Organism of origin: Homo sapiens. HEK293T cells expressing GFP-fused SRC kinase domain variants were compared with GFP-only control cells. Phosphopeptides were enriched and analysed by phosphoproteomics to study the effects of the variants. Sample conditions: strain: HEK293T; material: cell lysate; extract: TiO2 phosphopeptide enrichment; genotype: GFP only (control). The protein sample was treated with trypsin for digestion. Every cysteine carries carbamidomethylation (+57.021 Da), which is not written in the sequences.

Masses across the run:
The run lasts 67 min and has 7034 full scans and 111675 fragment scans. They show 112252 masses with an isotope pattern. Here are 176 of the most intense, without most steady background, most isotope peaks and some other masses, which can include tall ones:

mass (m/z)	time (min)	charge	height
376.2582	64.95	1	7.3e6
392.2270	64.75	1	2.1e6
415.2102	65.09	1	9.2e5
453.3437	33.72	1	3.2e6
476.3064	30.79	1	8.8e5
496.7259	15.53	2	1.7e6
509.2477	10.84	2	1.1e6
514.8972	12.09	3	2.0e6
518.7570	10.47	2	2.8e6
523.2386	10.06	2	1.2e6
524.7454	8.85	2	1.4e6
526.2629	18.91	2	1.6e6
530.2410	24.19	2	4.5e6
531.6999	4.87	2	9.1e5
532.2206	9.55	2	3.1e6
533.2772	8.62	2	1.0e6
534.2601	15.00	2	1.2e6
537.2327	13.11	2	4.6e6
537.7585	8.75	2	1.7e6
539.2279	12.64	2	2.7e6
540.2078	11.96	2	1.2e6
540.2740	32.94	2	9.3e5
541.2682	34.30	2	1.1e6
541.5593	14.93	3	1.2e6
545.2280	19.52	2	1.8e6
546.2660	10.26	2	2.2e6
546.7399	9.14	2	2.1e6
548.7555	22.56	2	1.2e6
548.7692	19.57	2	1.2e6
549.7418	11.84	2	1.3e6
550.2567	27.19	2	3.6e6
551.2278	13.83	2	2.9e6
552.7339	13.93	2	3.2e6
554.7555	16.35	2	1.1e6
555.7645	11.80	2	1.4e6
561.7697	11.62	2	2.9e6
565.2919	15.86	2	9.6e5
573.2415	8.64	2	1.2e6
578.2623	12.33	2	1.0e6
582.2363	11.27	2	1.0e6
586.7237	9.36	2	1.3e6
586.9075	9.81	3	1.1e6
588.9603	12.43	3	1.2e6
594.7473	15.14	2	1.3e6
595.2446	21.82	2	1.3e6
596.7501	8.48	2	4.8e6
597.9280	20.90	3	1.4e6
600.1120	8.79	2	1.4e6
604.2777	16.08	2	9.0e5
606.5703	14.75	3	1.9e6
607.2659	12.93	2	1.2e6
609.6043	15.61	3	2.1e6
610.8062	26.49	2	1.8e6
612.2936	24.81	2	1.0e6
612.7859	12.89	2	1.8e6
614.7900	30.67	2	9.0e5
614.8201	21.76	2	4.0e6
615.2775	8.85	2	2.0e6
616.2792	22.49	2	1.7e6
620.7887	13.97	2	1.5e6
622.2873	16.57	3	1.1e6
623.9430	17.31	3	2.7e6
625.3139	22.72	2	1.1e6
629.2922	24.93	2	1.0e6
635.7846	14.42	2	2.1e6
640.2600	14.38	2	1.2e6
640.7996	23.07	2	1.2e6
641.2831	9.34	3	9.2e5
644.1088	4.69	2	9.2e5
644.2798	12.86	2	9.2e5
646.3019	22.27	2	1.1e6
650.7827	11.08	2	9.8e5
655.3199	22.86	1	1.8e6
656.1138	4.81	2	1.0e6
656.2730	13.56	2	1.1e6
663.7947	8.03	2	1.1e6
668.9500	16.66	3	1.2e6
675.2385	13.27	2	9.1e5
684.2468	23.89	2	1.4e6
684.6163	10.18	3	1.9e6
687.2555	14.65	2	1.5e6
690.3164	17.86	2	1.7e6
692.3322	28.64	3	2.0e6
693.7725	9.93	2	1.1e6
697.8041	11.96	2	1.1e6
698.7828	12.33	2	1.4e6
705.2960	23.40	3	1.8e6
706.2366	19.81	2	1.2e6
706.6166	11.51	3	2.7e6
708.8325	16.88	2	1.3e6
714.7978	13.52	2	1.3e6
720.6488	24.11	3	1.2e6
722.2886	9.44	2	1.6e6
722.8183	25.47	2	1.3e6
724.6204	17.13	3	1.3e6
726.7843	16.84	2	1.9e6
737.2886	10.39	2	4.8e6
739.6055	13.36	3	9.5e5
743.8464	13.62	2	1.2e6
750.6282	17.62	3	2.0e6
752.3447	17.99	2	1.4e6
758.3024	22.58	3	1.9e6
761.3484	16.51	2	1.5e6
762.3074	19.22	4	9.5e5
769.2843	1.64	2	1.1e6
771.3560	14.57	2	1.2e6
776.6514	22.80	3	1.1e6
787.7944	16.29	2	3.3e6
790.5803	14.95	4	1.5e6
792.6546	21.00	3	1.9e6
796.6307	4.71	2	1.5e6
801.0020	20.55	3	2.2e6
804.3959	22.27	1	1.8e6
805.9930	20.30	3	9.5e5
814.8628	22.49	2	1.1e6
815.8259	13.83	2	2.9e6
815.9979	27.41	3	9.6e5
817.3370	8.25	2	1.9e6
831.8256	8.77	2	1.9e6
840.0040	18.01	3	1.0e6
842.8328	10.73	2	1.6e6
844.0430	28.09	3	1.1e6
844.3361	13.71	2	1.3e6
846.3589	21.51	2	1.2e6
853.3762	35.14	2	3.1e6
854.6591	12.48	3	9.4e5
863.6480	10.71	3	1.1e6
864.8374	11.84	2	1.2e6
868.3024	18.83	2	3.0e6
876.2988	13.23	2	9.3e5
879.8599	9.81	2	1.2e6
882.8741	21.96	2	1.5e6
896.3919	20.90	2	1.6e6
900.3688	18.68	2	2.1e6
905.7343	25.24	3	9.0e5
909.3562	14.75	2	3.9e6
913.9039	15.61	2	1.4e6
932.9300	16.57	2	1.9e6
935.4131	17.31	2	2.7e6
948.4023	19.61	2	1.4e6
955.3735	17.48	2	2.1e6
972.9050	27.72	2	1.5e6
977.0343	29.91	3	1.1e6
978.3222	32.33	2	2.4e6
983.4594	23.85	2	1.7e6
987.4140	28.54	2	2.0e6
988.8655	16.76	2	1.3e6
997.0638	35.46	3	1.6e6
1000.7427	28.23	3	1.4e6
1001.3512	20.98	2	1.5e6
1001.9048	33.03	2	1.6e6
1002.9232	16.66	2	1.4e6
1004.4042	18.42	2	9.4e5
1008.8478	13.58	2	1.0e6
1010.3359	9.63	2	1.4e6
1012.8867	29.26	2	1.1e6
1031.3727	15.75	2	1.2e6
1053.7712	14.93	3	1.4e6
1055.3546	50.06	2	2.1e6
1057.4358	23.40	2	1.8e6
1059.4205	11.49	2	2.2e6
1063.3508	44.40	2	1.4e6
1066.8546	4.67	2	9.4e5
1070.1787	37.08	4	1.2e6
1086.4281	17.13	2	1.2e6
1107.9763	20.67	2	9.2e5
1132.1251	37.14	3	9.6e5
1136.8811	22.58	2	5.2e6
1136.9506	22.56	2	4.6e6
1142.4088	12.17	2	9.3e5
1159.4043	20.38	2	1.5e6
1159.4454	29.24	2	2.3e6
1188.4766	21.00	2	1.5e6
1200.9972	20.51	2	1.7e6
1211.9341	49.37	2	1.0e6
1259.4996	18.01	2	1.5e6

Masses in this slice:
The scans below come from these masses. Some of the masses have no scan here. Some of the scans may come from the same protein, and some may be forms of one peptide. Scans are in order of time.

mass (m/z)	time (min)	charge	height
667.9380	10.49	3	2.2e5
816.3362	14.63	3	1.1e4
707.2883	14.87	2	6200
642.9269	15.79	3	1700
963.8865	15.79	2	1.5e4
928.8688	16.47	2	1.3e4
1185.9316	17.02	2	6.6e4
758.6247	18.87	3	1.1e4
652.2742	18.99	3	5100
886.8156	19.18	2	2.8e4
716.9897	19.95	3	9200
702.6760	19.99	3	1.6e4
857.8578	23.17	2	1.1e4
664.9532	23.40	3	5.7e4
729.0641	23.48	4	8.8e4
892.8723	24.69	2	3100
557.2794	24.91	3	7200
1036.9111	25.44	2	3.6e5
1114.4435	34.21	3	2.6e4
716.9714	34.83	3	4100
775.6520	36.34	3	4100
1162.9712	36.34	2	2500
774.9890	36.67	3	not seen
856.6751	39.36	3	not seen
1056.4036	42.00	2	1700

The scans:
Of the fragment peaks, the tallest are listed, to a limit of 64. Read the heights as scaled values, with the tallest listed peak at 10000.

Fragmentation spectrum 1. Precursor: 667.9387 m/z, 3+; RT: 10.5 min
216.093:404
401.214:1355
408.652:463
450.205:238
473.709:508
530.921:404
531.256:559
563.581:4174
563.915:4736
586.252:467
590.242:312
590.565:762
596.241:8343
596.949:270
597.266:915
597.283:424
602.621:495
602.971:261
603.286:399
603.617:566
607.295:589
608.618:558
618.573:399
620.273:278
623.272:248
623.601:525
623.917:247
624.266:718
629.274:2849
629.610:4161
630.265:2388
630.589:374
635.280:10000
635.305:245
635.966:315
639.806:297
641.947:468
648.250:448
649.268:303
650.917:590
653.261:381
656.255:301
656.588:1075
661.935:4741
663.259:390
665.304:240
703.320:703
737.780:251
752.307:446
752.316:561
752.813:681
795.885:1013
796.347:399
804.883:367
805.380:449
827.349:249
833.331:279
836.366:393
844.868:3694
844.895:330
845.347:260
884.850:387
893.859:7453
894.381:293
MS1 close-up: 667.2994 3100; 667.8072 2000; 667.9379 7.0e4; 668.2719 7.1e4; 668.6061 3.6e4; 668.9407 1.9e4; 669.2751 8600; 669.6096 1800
Ranking: {"NTPSQHS[Phospho]HSIQHS[Phospho]PER": "about even", "NTPSQHSHS[Phospho]IQHS[Phospho]PER": "about even", "NTPS[Phospho]QHSHSIQHS[Phospho]PER": "less likely"}
From: Bcl-2-associated transcription factor 1 (BCLAF1, Q9NYF8)
Ion assignments, assuming the first: {"y3 +PER": 401.21, "y6 +QHS[Phospho]": 833.33, "y7++ +I": 473.71, "y11++": 737.78, "y13++ +SQ": 845.35, "y14++ +P": 893.86, "y14+++": 596.24, "b6": 665.30, "b11++": 649.27, "y5-H3PO4": 607.30, "y6-NH3++": 408.65, "y10-H3PO4++": 620.27, "y12-H3PO4++": 752.81, "y13-H3PO4++": 796.35, "y14-H3PO4++": 844.87, "y14-H2O++": 884.85, "b13-H3PO4++": 752.31, "prec-H3PO4+++": 635.28, "prec-H2O+++": 661.94}

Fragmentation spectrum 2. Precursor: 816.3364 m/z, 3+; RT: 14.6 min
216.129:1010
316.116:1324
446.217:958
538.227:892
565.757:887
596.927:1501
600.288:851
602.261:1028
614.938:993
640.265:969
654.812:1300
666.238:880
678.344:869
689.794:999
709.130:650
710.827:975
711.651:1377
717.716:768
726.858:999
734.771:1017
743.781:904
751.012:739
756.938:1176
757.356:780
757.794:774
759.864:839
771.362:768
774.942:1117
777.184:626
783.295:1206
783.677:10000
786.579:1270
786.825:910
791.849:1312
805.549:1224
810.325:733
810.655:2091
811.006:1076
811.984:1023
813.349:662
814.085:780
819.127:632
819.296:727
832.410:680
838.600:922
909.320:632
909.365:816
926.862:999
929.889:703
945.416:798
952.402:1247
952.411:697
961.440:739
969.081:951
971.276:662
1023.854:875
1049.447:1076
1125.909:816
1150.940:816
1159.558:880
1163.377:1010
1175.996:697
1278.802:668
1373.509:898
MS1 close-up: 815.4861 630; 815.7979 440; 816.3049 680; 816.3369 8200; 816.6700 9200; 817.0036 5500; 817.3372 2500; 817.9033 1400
Ranking: {"RQRGSETGS[Phospho]ET[Phospho]HESDLAPSDK": "less likely", "RQRGS[Phospho]ET[Phospho]GSETHESDLAPSDK": "less likely", "RQRGS[Phospho]ETGS[Phospho]ETHESDLAPSDK": "less likely", "RQRGS[Phospho]ETGSET[Phospho]HESDLAPSDK": "less likely"}
From: Protein PRRC2A (PRRC2A, P48634), if the peptide is right
Ion assignments, assuming the first: {"y4": 446.22, "y8": 832.41, "y9 +E": 961.44, "y11++ +T[Phospho]H": 640.27, "b12++": 743.78, "b15++ +ESD": 909.32, "b20++": 1150.94, "b11-H2O++": 666.24, "b12-H2O++": 734.77, "b17-H3PO4++": 952.40, "prec-H3PO4+++": 783.68, "prec-H2O+++": 810.33, "prec-NH3+++": 810.66}

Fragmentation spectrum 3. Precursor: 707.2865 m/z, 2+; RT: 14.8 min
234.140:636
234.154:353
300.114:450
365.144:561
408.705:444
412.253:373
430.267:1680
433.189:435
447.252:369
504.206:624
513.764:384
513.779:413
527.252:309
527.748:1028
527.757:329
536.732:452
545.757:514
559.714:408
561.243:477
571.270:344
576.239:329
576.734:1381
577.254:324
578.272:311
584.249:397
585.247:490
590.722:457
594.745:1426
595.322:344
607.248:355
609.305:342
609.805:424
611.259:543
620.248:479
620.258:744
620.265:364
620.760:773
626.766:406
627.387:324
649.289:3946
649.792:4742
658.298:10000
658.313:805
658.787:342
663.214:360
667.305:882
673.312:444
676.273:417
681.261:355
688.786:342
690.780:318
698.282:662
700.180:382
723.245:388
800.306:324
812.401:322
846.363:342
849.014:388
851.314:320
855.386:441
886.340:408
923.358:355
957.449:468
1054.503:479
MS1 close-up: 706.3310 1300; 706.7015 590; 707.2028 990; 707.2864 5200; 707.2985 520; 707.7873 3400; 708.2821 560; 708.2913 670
Ranking: {"SSSPYS[Phospho]KS[Phospho]PVSK": "about even", "SSSPY[Phospho]SKS[Phospho]PVSK": "less likely"}
From: Bcl-2-associated transcription factor 1 (BCLAF1, Q9NYF8)
Ion assignments, assuming the first: {"y4": 430.27, "y9++": 576.73, "y10++ +S": 620.26, "b10++": 590.72, "y4-H2O": 412.25, "y6-H3PO4": 627.39, "y8-H3PO4": 957.45, "y9-H3PO4": 1054.50, "y9-H3PO4++": 527.75, "y10-H3PO4++": 571.27, "y10-H2O++": 611.26, "b5-H2O": 504.21, "b8-H3PO4": 886.34, "b11-H3PO4++": 585.25, "prec-H3PO4++": 658.30, "prec-H2O++": 698.28, "y10++ M+1": 620.76}

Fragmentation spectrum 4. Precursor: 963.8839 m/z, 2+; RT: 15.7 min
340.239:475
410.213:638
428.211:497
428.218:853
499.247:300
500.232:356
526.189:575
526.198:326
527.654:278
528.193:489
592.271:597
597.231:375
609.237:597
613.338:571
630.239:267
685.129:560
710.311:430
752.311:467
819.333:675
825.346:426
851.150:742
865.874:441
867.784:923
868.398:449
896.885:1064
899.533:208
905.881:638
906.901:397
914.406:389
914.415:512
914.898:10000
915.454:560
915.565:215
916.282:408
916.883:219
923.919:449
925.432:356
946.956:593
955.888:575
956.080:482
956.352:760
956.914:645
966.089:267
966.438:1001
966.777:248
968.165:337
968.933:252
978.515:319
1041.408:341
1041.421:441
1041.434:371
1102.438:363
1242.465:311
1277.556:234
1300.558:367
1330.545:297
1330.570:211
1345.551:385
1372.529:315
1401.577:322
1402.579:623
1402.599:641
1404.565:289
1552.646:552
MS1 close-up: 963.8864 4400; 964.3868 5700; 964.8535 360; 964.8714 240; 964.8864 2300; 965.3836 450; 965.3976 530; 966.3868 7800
Ranking: {"GSETGSETHESDLAPS[Phospho]DK": "highly likely"}
From: Protein PRRC2A (PRRC2A, P48634)
Ion assignments: {"y4": 526.19, "y5 +A": 597.23, "y6 +L": 710.31, "y7 +D": 825.35, "y9 +ES": 1041.41, "y14": 1552.65, "b11": 1102.44, "b12++ +D": 609.24, "b13 +L": 1330.55, "b14 +A": 1401.58, "y4-H3PO4": 428.21, "y5-H3PO4": 499.25, "b7-H2O": 630.24, "prec-H3PO4++": 914.90}

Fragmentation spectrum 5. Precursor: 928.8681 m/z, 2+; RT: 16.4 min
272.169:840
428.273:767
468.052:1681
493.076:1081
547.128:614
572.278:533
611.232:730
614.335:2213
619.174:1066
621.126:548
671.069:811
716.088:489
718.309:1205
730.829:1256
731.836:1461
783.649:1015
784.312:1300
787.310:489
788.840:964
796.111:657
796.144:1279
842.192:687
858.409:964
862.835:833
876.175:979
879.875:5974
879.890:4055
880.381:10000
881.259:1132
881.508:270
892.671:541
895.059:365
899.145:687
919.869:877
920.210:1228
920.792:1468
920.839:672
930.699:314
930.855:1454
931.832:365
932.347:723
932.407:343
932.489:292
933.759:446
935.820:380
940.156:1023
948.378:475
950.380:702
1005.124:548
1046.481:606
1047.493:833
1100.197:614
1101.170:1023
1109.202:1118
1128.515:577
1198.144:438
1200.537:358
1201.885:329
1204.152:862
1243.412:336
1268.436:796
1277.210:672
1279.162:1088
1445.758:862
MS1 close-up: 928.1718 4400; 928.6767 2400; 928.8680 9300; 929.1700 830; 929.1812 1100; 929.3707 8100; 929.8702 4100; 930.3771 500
Ranking: {"GGS[Phospho]N[Deamidated]GGSNVGMEDGERPR": "more likely than not"}
From: Protein PRRC2A (PRRC2A, P48634), if the peptide is right
Ion assignments: {"y2 +PR": 272.17, "y3 +R": 428.27, "y5 +GE": 614.34, "y7 +ED": 858.41, "y9 +GM": 1046.48, "y14++": 730.83, "b13": 1243.41, "y10-NH3": 1128.52, "y16-H2O++": 862.84, "prec-H3PO4++": 879.88, "prec-H2O++": 919.87, "prec-H3PO4++ M+1": 880.38}

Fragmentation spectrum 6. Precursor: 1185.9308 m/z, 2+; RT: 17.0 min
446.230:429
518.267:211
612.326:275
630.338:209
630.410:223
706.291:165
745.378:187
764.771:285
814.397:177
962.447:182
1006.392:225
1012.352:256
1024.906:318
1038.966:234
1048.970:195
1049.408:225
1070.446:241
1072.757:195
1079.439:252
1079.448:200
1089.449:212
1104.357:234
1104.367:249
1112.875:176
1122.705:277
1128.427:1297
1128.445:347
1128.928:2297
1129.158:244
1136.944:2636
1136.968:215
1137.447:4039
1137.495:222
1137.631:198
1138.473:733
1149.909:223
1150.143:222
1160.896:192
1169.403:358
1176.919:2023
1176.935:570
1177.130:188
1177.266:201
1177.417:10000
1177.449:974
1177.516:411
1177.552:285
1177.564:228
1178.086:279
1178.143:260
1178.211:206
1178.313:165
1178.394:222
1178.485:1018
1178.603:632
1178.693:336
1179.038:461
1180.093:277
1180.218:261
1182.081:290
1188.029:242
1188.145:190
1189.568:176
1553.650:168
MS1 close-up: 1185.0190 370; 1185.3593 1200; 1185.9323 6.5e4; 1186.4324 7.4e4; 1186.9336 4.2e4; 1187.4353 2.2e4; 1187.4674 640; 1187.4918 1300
Ranking: {"QRGS[Phospho]ETGS[Phospho]ETHES[Phospho]DLAPSDK": "less likely", "QRGS[Phospho]ET[Phospho]GSETHES[Phospho]DLAPSDK": "less likely", "QRGS[Phospho]ETGSET[Phospho]HES[Phospho]DLAPSDK": "less likely", "QRGSET[Phospho]GS[Phospho]ETHES[Phospho]DLAPSDK": "less likely"}
From: Protein PRRC2A (PRRC2A, P48634), if the peptide is right
Ion assignments, assuming the first: {"y4": 446.23, "y6 +LA": 630.34, "y7 +D": 745.38, "y10 +HES[Phospho]": 1178.49, "b19++": 1112.88, "y6-H2O": 612.33, "y8-H3PO4": 814.40, "b13-H3PO4++": 764.77, "b18-H3PO4++": 1006.39, "b19-NH3++": 1104.37, "prec-H3PO4++": 1136.94, "prec-H2O++": 1176.92, "prec-NH3++": 1177.42, "prec-H3PO4++ M+1": 1137.45}

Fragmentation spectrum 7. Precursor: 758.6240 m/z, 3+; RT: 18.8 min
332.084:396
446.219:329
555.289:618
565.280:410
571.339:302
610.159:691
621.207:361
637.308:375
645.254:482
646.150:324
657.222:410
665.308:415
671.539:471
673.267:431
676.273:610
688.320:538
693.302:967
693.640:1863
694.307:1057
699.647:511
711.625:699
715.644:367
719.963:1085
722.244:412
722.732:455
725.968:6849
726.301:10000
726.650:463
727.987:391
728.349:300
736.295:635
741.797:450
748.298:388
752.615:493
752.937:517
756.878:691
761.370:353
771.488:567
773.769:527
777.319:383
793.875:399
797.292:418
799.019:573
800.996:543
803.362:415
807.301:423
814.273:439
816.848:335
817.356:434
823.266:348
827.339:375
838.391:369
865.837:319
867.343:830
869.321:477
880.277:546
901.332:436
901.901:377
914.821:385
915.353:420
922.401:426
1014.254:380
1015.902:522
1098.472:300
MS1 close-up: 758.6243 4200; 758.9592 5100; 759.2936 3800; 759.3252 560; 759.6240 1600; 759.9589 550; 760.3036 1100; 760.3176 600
Ranking: {"[Gln->pyro-Glu]-QRGS[Phospho]ETGSETHES[Phospho]DLAPSDK": "less likely", "[Gln->pyro-Glu]-QRGS[Phospho]ETGSET[Phospho]HESDLAPSDK": "less likely", "[Gln->pyro-Glu]-QRGS[Phospho]ETGS[Phospho]ETHESDLAPSDK": "less likely"}
From: Protein PRRC2A (PRRC2A, P48634), if the peptide is right
Ion assignments, assuming the first: {"y4": 446.22, "y13++": 748.30, "y15++ +TG": 827.34, "b5": 621.21, "b6 +T": 722.24, "b16++": 914.82, "y7-NH3": 728.35, "b14-H3PO4++": 773.77, "b16-H3PO4++": 865.84, "prec-H3PO4+++": 725.97, "prec-H2O+++": 752.62, "prec-NH3+++": 752.94, "prec-H3PO4+++ M+1": 726.30}

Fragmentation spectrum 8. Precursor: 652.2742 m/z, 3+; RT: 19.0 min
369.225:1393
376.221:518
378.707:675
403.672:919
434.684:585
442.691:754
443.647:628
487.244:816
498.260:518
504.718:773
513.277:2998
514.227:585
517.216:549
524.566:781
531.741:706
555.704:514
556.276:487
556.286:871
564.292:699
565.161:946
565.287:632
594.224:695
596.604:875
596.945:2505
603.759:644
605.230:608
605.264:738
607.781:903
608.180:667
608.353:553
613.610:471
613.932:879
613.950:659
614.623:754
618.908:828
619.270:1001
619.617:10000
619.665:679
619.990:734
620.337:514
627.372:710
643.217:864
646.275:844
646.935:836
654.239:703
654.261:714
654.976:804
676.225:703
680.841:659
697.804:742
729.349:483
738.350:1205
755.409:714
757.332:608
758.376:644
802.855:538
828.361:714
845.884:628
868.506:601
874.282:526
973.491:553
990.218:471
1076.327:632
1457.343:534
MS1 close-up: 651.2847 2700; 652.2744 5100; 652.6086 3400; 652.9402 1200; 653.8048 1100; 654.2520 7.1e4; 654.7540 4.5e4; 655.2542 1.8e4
Ranking: {"S[Phospho]PSEDKEESMEIHATGK": "more likely than not"}
From: Chromodomain-helicase-DNA-binding protein 7 (CHD7, Q9P2D1), if the peptide is right
Ion assignments: {"y4": 376.22, "y5 +H": 513.28, "y7 +EI": 755.41, "y9 +SM": 973.49, "y9++": 487.24, "y15++": 845.88, "y6-H2O": 608.35, "y11-NH3++": 607.78, "b8-H3PO4++": 442.69, "prec-H3PO4+++": 619.62, "prec-H2O+++": 646.28}

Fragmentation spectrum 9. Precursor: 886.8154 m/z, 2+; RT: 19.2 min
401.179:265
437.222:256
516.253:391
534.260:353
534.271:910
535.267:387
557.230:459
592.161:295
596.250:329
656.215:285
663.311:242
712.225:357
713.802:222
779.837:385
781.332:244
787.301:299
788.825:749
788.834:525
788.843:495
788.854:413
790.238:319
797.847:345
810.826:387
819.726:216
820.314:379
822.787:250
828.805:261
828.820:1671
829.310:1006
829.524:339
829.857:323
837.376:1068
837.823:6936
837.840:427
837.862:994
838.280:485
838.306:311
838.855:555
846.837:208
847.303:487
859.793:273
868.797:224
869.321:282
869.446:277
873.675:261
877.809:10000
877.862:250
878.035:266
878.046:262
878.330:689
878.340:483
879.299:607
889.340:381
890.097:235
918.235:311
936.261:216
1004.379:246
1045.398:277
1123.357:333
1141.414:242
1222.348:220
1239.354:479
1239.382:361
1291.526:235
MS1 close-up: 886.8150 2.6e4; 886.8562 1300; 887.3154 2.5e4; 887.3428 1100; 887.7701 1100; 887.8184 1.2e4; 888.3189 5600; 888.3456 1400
Ranking: {"ERSDS[Phospho]GGS[Phospho]SSEPFDR": "about even", "ERS[Phospho]DSGGS[Phospho]SSEPFDR": "about even"}
From: Protein PRRC2A (PRRC2A, P48634)
Ion assignments, assuming the first: {"y3 +FDR": 437.22, "y4 +P": 534.27, "y5 +E": 663.31, "y7 +SS": 837.38, "y8 +S[Phospho]": 1004.38, "b6": 712.23, "b8 +GS[Phospho]": 936.26, "b11 +SSE": 1239.35, "y4-H2O": 516.25, "b5-H3PO4": 557.23, "b8-H3PO4": 838.28, "b8-H2O": 918.24, "b11-NH3": 1222.35, "prec-H3PO4++": 837.82, "prec-H2O++": 877.81}

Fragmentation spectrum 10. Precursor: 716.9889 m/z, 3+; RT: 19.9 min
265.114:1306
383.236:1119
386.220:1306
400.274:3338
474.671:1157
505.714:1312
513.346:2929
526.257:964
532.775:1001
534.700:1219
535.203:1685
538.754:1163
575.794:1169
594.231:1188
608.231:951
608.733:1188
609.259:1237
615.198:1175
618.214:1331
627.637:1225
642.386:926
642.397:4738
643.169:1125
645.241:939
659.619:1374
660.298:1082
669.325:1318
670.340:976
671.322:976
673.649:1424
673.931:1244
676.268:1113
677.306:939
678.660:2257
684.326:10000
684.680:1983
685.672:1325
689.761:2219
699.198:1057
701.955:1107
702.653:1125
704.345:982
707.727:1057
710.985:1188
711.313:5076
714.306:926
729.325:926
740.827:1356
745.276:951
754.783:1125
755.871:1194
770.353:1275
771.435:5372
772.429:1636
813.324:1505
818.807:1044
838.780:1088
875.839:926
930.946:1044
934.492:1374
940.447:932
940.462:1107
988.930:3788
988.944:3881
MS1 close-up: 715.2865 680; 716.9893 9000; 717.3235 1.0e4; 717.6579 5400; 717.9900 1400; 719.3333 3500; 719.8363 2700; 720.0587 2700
Ranking: {"TASETRS[Phospho]EGSEYEEIPKR": "less likely", "TAS[Phospho]ETRSEGSEYEEIPKR": "less likely", "TASET[Phospho]RSEGSEYEEIPKR": "less likely", "TASETRSEGS[Phospho]EYEEIPKR": "less likely"}
From: Protein PRRC2A (PRRC2A, P48634)
Ion assignments, assuming the first: {"y3 +PKR": 400.27, "y4 +I": 513.35, "y5 +E": 642.40, "y6 +E": 771.44, "y6++": 386.22, "y7 +Y": 934.49, "y9++ +SE": 575.79, "y16++": 988.93, "b7": 813.32, "b11++": 608.23, "b12++ +Y": 689.76, "b14++ +EE": 818.81, "y3-NH3": 383.24, "y11-NH3++": 660.30, "b10-H2O++": 534.70, "b10-NH3++": 535.20, "b13-H2O++": 745.28, "prec-H3PO4+++": 684.33, "prec-H2O+++": 710.99, "prec-NH3+++": 711.31, "b11++ M+1": 608.73}

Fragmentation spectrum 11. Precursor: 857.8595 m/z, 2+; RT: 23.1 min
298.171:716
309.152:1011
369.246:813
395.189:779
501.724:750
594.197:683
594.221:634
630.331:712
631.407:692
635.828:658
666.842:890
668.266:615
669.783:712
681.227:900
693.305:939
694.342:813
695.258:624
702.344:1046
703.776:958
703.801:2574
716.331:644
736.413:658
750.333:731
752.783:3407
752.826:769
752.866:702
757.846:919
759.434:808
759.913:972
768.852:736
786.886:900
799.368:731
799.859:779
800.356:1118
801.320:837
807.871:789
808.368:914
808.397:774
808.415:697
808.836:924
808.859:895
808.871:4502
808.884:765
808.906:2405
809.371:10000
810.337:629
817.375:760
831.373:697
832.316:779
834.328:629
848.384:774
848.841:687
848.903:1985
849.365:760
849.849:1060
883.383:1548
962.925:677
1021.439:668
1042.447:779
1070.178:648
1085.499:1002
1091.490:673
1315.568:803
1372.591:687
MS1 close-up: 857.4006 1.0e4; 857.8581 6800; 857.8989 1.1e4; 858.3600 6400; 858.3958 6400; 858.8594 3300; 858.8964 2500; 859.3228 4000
Ranking: {"LPSSET[Phospho]HPEESMYK": "less likely", "LPSS[Phospho]ETHPEESMYK": "less likely", "LPS[Phospho]SETHPEESMYK": "less likely"}
From: TBC1 domain family member 16 (TBC1D16, Q8TBP0)
Ion assignments, assuming the first: {"y7": 883.38, "y12++": 752.78, "y13++ +P": 801.32, "b3 +LPS": 298.17, "b6 +SET[Phospho]": 695.26, "b7 +H": 832.32, "b10++ +PEE": 594.22, "y8-H2O++": 501.72, "y12-H3PO4++": 703.80, "prec-H3PO4++": 808.87, "prec-H2O++": 848.84}

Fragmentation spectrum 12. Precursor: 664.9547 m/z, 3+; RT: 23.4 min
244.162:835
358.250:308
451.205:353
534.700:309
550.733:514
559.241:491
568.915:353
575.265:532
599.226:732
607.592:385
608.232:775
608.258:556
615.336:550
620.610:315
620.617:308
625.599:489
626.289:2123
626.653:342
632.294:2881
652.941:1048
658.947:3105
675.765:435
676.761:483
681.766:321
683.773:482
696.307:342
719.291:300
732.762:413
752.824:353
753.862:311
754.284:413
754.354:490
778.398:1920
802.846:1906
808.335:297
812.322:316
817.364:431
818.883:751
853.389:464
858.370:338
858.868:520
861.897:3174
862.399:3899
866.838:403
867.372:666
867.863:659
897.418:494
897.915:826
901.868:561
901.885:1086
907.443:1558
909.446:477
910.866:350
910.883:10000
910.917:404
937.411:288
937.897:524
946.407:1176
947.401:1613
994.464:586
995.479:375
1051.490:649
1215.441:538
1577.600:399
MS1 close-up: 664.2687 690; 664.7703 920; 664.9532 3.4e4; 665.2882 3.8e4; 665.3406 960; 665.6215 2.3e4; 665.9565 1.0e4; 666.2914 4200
Ranking: {"TASETRS[Phospho]EGSEYEEIPK": "more likely than not", "TASET[Phospho]RSEGSEYEEIPK": "less likely"}
From: Protein PRRC2A (PRRC2A, P48634)
Ion assignments, assuming the first: {"y2 +PK": 244.16, "y5 +EEI": 615.34, "y6 +Y": 778.40, "y7 +E": 907.44, "y8 +S": 994.46, "y9 +G": 1051.49, "y13++": 802.85, "y14++ +E": 867.37, "y15++ +S": 910.88, "y15+++": 607.59, "y16++ +A": 946.41, "b11": 1215.44, "b11++": 608.23, "b13++ +YE": 754.28, "y13-H3PO4++": 753.86, "y14-H2O++": 858.37, "y15-H3PO4++": 861.90, "y15-H2O++": 901.89, "y16-H3PO4++": 897.42, "y16-NH3++": 937.90, "b9-H3PO4++": 451.21, "b10-H2O++": 534.70, "b11-H3PO4++": 559.24, "b11-H2O++": 599.23, "b15-NH3++": 866.84, "prec-H3PO4+++": 632.29, "prec-H2O+++": 658.95, "y14-H2O++ M+1": 858.87, "y15-H3PO4++ M+1": 862.40, "y16-H3PO4++ M+1": 897.92}

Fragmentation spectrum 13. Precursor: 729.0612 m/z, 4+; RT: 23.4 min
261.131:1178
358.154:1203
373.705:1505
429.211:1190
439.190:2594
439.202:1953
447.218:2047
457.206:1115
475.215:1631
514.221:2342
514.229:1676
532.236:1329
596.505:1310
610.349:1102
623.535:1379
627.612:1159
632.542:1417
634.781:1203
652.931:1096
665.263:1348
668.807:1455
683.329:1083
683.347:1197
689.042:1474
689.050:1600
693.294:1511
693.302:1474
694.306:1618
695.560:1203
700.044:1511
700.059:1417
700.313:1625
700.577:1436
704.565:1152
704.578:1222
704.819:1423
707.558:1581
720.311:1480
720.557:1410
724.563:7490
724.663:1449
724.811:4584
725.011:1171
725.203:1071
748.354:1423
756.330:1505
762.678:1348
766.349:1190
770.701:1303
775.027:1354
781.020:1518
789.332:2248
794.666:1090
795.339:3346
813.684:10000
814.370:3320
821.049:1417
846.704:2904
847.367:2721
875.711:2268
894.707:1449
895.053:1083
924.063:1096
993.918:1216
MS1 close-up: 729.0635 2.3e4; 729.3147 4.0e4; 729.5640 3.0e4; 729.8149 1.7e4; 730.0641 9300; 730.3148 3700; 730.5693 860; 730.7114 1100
Ranking: unknown

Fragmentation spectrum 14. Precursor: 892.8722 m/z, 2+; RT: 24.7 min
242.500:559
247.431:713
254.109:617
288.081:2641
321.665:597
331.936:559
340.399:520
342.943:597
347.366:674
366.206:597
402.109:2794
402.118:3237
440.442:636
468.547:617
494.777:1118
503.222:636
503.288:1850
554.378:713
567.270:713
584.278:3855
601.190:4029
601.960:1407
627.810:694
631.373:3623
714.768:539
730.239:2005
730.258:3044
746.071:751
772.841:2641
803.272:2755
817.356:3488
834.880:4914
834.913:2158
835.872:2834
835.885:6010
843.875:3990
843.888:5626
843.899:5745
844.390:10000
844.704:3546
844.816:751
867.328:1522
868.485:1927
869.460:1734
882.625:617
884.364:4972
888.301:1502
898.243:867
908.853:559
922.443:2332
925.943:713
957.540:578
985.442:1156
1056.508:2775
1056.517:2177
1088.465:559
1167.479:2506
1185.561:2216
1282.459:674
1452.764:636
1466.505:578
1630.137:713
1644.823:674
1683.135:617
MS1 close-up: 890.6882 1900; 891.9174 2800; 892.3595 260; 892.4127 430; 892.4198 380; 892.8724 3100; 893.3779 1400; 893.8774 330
Ranking: {"[Gln->pyro-Glu]-QECEAEASS[Phospho]VKNELK": "more likely than not", "[Gln->pyro-Glu]-QECEAEAS[Phospho]SVKNELK": "less likely"}
From: Chromodomain-helicase-DNA-binding protein 7 (CHD7, Q9P2D1)
Ion assignments, assuming the first: {"y4": 503.29, "y5 +K": 631.37, "y13++": 772.84, "b5": 601.19, "b6 +E": 730.24, "b8 +AS": 888.30, "b11 +S[Phospho]VK": 1282.46, "y9-H3PO4": 957.54, "y10-NH3++": 584.28, "prec-H3PO4++": 843.89, "prec-NH3++": 884.36, "prec-H3PO4++ M+1": 844.39}

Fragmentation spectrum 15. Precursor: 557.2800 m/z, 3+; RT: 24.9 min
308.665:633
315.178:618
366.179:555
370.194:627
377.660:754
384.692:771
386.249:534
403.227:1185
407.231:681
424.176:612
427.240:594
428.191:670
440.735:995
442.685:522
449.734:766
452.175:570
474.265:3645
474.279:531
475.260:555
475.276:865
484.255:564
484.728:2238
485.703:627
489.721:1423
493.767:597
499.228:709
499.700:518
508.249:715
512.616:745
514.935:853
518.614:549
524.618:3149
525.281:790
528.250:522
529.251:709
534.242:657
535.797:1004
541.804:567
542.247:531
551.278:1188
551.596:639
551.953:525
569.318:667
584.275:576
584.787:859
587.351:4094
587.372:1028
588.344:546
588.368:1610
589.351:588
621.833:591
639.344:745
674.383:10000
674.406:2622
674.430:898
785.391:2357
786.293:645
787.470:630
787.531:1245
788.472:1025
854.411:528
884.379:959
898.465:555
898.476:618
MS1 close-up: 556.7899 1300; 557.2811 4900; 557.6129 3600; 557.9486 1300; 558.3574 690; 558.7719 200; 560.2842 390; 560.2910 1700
Ranking: {"RKQSS[Phospho]SEISLAVER": "about even", "RKQS[Phospho]SSEISLAVER": "about even", "RKQSSS[Phospho]EISLAVER": "less likely"}
From: Protein PRRC2A (PRRC2A, P48634)
Ion assignments, assuming the first: {"y3 +VER": 403.23, "y4 +A": 474.27, "y5 +L": 587.35, "y6 +S": 674.38, "y7 +I": 787.47, "b6++": 377.66, "b9++ +EIS": 542.25, "y9-NH3++": 493.77, "b5-H3PO4": 569.32, "b7-H3PO4": 785.39, "b8-H3PO4": 898.48, "b8-H3PO4++": 449.73, "b8-H2O++": 489.72, "prec-H3PO4+++": 524.62, "prec-H2O+++": 551.28, "prec-NH3+++": 551.60}

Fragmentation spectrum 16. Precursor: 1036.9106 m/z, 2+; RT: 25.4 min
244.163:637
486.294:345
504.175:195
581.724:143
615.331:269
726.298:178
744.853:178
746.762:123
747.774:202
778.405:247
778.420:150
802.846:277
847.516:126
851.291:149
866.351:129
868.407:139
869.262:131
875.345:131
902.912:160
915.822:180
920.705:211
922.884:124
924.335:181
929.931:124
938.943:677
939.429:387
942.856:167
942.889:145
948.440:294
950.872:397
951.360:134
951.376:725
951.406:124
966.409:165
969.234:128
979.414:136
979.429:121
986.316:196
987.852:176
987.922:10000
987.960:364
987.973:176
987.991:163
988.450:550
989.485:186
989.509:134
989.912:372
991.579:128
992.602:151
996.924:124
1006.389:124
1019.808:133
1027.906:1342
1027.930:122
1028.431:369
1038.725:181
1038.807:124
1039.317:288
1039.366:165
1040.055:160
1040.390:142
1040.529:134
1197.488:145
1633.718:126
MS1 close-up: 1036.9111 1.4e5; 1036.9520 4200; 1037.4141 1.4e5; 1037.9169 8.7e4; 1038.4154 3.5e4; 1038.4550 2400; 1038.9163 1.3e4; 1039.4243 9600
Ranking: {"T[Phospho]ASETRS[Phospho]EGSEYEEIPK": "less likely", "TAS[Phospho]ETRS[Phospho]EGSEYEEIPK": "less likely", "TAS[Phospho]ETRSEGS[Phospho]EYEEIPK": "less likely", "T[Phospho]ASETRSEGS[Phospho]EYEEIPK": "less likely"}
From: Protein PRRC2A (PRRC2A, P48634), if the peptide is right
Ion assignments, assuming the first: {"y2 +PK": 244.16, "y4 +EI": 486.29, "y5 +E": 615.33, "y6 +Y": 778.41, "y13++": 802.85, "b8-H3PO4": 924.34, "b15-H3PO4++": 866.35, "prec-H3PO4++": 987.92, "prec-H2O++": 1027.91}

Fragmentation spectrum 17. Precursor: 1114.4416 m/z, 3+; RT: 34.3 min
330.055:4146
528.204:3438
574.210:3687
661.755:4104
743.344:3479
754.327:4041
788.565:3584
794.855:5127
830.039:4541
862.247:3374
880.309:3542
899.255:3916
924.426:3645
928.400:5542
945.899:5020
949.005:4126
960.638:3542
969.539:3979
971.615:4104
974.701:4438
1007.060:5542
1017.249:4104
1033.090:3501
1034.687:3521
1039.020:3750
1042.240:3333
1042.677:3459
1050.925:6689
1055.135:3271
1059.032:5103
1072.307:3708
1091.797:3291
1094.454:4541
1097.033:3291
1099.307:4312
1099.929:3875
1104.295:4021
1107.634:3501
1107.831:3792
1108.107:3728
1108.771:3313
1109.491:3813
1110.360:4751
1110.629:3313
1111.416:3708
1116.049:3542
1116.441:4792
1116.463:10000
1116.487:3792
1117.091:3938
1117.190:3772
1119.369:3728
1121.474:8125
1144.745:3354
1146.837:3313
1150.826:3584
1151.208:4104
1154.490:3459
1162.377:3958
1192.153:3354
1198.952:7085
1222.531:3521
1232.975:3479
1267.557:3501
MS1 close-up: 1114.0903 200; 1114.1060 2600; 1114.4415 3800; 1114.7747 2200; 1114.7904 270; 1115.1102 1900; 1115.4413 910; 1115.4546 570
Ranking: {"S[Phospho]PDLSNQNSDQANEEWETASESSDFTSER isolated at M+1": "less likely", "SPDLSNQNSDQANEEWET[Phospho]ASESSDFTSER isolated at M+1": "less likely"}
From: Protein PRRC2A (PRRC2A, P48634), if the peptide is right
Ion assignments, assuming the first: {"y6": 754.33, "y8 +SS": 928.40, "prec-H2O+++": 1108.11}

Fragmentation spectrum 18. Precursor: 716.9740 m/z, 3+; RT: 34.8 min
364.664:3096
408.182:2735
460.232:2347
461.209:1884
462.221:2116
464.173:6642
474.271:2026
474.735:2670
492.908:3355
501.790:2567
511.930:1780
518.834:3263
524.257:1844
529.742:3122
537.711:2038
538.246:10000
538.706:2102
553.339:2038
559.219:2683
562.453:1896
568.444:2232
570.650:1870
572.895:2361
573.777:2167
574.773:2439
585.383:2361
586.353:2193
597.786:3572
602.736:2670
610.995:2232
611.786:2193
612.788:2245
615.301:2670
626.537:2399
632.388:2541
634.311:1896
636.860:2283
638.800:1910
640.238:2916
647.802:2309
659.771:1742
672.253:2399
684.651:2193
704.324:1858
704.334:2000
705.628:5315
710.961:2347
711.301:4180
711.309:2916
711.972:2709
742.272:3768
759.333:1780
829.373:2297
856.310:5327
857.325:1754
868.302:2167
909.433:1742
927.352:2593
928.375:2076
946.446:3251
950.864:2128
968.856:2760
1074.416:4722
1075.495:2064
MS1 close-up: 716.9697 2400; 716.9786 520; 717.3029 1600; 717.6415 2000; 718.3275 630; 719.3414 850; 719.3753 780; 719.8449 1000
Ranking: {"TPFKDEIDEFANSPS[Phospho]EDK": "about even", "TPFKDEIDEFANS[Phospho]PSEDK": "less likely"}
From: Chromodomain-helicase-DNA-binding protein 7 (CHD7, Q9P2D1)
Ion assignments, assuming the first: {"y6": 742.27, "y7 +N": 856.31, "y8 +A": 927.35, "y8++": 464.17, "y9 +F": 1074.42, "y9++": 537.71, "b4": 474.27, "b8": 946.45, "b9 +E": 1075.50, "b9++": 538.25, "b10++ +F": 611.79, "b12++ +AN": 704.32, "y8-H3PO4": 829.37, "b9-NH3++": 529.74, "b11-NH3++": 638.80, "prec-H2O+++": 710.96, "prec-NH3+++": 711.30}

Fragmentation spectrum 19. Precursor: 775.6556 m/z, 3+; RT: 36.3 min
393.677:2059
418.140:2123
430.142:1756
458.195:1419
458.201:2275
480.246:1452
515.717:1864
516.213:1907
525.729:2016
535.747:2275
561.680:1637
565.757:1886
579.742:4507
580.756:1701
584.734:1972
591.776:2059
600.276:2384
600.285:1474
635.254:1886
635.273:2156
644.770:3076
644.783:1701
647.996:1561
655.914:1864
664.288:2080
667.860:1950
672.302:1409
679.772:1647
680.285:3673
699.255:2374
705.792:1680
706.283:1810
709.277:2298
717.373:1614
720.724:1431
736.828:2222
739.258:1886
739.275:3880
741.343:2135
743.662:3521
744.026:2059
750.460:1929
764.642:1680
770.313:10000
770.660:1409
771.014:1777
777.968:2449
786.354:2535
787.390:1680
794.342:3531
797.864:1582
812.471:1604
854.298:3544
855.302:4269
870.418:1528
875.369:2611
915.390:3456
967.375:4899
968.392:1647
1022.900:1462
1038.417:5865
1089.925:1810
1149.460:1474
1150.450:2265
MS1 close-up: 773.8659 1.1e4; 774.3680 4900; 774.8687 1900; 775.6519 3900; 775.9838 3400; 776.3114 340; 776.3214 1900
Ranking: {"GRAEGEWEDQEALDY[Phospho]FSDK": "almost certain"}
From: Bcl-2-associated transcription factor 1 (BCLAF1, Q9NYF8)
Ion assignments: {"y5": 739.28, "y6 +D": 854.30, "y7 +L": 967.38, "y8 +A": 1038.42, "y12++": 770.31, "b6": 600.28, "b7 +W": 786.35, "b7++": 393.68, "b8 +E": 915.39, "b8++": 458.20, "b9++ +D": 515.72, "b10++ +Q": 579.74, "b12++ +EA": 679.77, "b18++": 1089.93, "y9-H2O": 1149.46, "y9-NH3": 1150.45, "b11-H2O++": 635.25}

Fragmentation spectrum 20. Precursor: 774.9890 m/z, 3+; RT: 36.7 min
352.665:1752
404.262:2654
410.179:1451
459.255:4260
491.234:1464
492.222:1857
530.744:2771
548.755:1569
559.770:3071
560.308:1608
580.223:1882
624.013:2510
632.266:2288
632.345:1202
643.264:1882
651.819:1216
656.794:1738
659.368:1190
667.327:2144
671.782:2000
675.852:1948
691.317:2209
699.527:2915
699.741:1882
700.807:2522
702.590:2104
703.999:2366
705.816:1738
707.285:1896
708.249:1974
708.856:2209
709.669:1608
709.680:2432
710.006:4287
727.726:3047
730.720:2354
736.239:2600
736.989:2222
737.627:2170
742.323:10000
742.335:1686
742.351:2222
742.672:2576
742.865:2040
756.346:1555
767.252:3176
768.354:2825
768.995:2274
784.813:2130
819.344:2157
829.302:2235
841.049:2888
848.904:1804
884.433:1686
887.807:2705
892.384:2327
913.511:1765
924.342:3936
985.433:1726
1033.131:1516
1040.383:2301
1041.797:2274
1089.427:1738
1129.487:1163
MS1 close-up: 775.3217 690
Ranking: {"S[Phospho]PHQLLS[Phospho]PSSFS[Phospho]PSATPSQK": "about even", "S[Phospho]PHQLLS[Phospho]PSSFSPS[Phospho]ATPSQK": "less likely"}
From: DNA polymerase alpha subunit B (POLA2, Q14181), if the peptide is right
Ion assignments, assuming the first: {"y4": 459.26, "y5 +T": 560.31, "y10": 1129.49, "y13++ +PSS": 700.81, "b5": 643.26, "b6 +L": 756.35, "y9-H3PO4": 884.43, "y11-H3PO4++": 559.77, "y13-H3PO4++": 651.82, "b9-H2O": 1089.43, "b10-H3PO4++": 548.76, "b16-NH3++": 924.34, "prec-H3PO4+++": 742.32, "prec-H2O+++": 769.00}

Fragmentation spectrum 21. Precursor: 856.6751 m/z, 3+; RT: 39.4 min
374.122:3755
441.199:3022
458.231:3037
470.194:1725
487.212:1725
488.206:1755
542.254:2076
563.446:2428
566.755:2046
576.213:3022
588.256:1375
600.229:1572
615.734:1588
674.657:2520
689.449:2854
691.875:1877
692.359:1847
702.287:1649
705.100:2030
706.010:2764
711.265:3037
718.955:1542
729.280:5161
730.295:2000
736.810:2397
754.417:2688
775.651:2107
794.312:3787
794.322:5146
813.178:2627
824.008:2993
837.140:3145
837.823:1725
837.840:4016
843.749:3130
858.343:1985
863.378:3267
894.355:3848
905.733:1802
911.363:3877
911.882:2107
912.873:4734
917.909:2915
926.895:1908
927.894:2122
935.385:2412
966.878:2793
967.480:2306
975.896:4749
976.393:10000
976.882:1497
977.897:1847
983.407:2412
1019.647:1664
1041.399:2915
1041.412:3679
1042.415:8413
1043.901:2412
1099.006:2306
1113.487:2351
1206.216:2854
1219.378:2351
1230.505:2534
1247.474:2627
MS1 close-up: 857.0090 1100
Ranking: {"EDELMEFSDLES[Phospho]DSEEKPCAK": "about even", "EDELMEFSDLESDS[Phospho]EEKPCAK": "less likely"}
From: Chromodomain-helicase-DNA-binding protein 7 (CHD7, Q9P2D1)
Ion assignments, assuming the first: {"y10++": 615.73, "y12++ +LE": 736.81, "y13++ +D": 794.31, "y14++ +S": 837.84, "y15++ +F": 911.36, "y16++ +E": 975.90, "y17++ +M": 1041.41, "b3 +EDE": 374.12, "b4 +L": 487.21, "b7 +MEF": 894.36, "y10-H3PO4++": 566.76, "y16-H3PO4++": 926.90, "y16-H2O++": 966.88, "y19-H3PO4++": 1113.49, "b5-H2O": 600.23, "b6-H2O": 729.28, "prec-H3PO4+++": 824.01, "y16++ M+1": 976.39}

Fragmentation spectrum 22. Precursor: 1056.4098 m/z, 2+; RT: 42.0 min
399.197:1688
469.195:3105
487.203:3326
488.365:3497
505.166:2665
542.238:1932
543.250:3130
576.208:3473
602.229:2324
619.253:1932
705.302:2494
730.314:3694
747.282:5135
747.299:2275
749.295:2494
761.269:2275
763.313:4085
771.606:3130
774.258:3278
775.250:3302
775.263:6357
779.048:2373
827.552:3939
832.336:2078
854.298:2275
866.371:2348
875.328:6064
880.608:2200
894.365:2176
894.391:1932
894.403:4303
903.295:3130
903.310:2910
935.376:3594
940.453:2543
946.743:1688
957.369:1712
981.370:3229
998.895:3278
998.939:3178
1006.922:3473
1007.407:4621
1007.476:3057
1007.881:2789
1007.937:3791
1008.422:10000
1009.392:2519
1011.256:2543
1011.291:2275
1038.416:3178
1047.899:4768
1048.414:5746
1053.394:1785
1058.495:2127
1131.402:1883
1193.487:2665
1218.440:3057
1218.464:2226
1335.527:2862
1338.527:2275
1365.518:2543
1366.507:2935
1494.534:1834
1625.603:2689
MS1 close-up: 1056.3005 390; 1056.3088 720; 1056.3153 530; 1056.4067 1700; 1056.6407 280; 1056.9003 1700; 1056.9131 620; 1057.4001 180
Ranking: {"EDELMEFSDLESDS[Phospho]EEK": "less likely", "EDELMEFSDLES[Phospho]DSEEK": "less likely"}
From: Chromodomain-helicase-DNA-binding protein 7 (CHD7, Q9P2D1), if the peptide is right
Ion assignments, assuming the first: {"y6": 774.26, "y7 +E": 903.30, "y9 +DL": 1131.40, "y10 +S": 1218.44, "y11 +F": 1365.52, "y12 +E": 1494.53, "y13 +M": 1625.60, "b4": 487.20, "b6 +ME": 747.28, "b7 +F": 894.37, "b8 +S": 981.37, "b11 +DLE": 1338.53, "b4-H2O": 469.20, "prec-H3PO4++": 1007.41, "prec-NH3++": 1047.90}

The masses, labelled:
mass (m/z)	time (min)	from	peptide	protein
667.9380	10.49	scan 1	NTPSQHS[Phospho]HSIQHS[Phospho]PER (site uncertain)	BCLAF1
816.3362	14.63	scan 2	RQRGSETGS[Phospho]ET[Phospho]HESDLAPSDK (only a guess)	PRRC2A, if the peptide is right
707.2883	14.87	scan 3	SSSPYS[Phospho]KS[Phospho]PVSK (site uncertain)	BCLAF1
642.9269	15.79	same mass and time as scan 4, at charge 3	GSETGSETHESDLAPS[Phospho]DK	PRRC2A
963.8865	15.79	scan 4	GSETGSETHESDLAPS[Phospho]DK	PRRC2A
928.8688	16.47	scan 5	GGS[Phospho]N[Deamidated]GGSNVGMEDGERPR (uncertain)	PRRC2A, if the peptide is right
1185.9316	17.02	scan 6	QRGS[Phospho]ETGS[Phospho]ETHES[Phospho]DLAPSDK (only a guess)	PRRC2A, if the peptide is right
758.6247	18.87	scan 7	[Gln->pyro-Glu]-QRGS[Phospho]ETGSETHES[Phospho]DLAPSDK (only a guess)	PRRC2A, if the peptide is right
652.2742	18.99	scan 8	S[Phospho]PSEDKEESMEIHATGK (uncertain)	CHD7, if the peptide is right
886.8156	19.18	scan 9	ERSDS[Phospho]GGS[Phospho]SSEPFDR (site uncertain)	PRRC2A
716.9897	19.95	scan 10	TASETRS[Phospho]EGSEYEEIPKR (site uncertain)	PRRC2A
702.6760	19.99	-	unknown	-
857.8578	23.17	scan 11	LPSSET[Phospho]HPEESMYK (site uncertain)	TBC1D16
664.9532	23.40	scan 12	TASETRS[Phospho]EGSEYEEIPK (site uncertain)	PRRC2A
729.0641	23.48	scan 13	unknown	-
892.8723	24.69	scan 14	[Gln->pyro-Glu]-QECEAEASS[Phospho]VKNELK (site uncertain)	CHD7
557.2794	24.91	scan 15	RKQSS[Phospho]SEISLAVER (site uncertain)	PRRC2A
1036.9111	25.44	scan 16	T[Phospho]ASETRS[Phospho]EGSEYEEIPK (only a guess)	PRRC2A, if the peptide is right
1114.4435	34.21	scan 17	S[Phospho]PDLSNQNSDQANEEWETASESSDFTSER isolated at M+1 (only a guess)	PRRC2A, if the peptide is right
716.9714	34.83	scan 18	TPFKDEIDEFANSPS[Phospho]EDK (site uncertain)	CHD7
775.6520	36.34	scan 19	GRAEGEWEDQEALDY[Phospho]FSDK	BCLAF1
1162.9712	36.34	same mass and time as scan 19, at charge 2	GRAEGEWEDQEALDY[Phospho]FSDK	BCLAF1
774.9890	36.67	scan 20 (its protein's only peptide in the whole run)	S[Phospho]PHQLLS[Phospho]PSSFS[Phospho]PSATPSQK (uncertain)	POLA2, if the peptide is right (rests on one peptide)
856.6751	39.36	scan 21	EDELMEFSDLES[Phospho]DSEEKPCAK (site uncertain)	CHD7
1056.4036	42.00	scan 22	EDELMEFSDLESDS[Phospho]EEK (only a guess)	CHD7, if the peptide is right

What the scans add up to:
- Scans 1, 3 and 19: 3 peptides of Bcl-2-associated transcription factor 1 (BCLAF1, Q9NYF8). These scans cover residues 146-157, 256-271 and 369-387 of its 920 residues.
- Scans 4, 9, 10, 12 and 15: 5 peptides of Protein PRRC2A (PRRC2A, P48634). These scans cover residues 453-466, 757-771, 1083-1100 and 1105-1122 of its 2157 residues. Scans 2, 5, 6, 7, 16 and 17 may belong here too.
- Scans 14, 18 and 21: 3 peptides of Chromodomain-helicase-DNA-binding protein 7 (CHD7, Q9P2D1). These scans cover residues 1570-1590, 1862-1879 and 2205-2219 of its 2997 residues. Scans 8 and 22 may belong here too.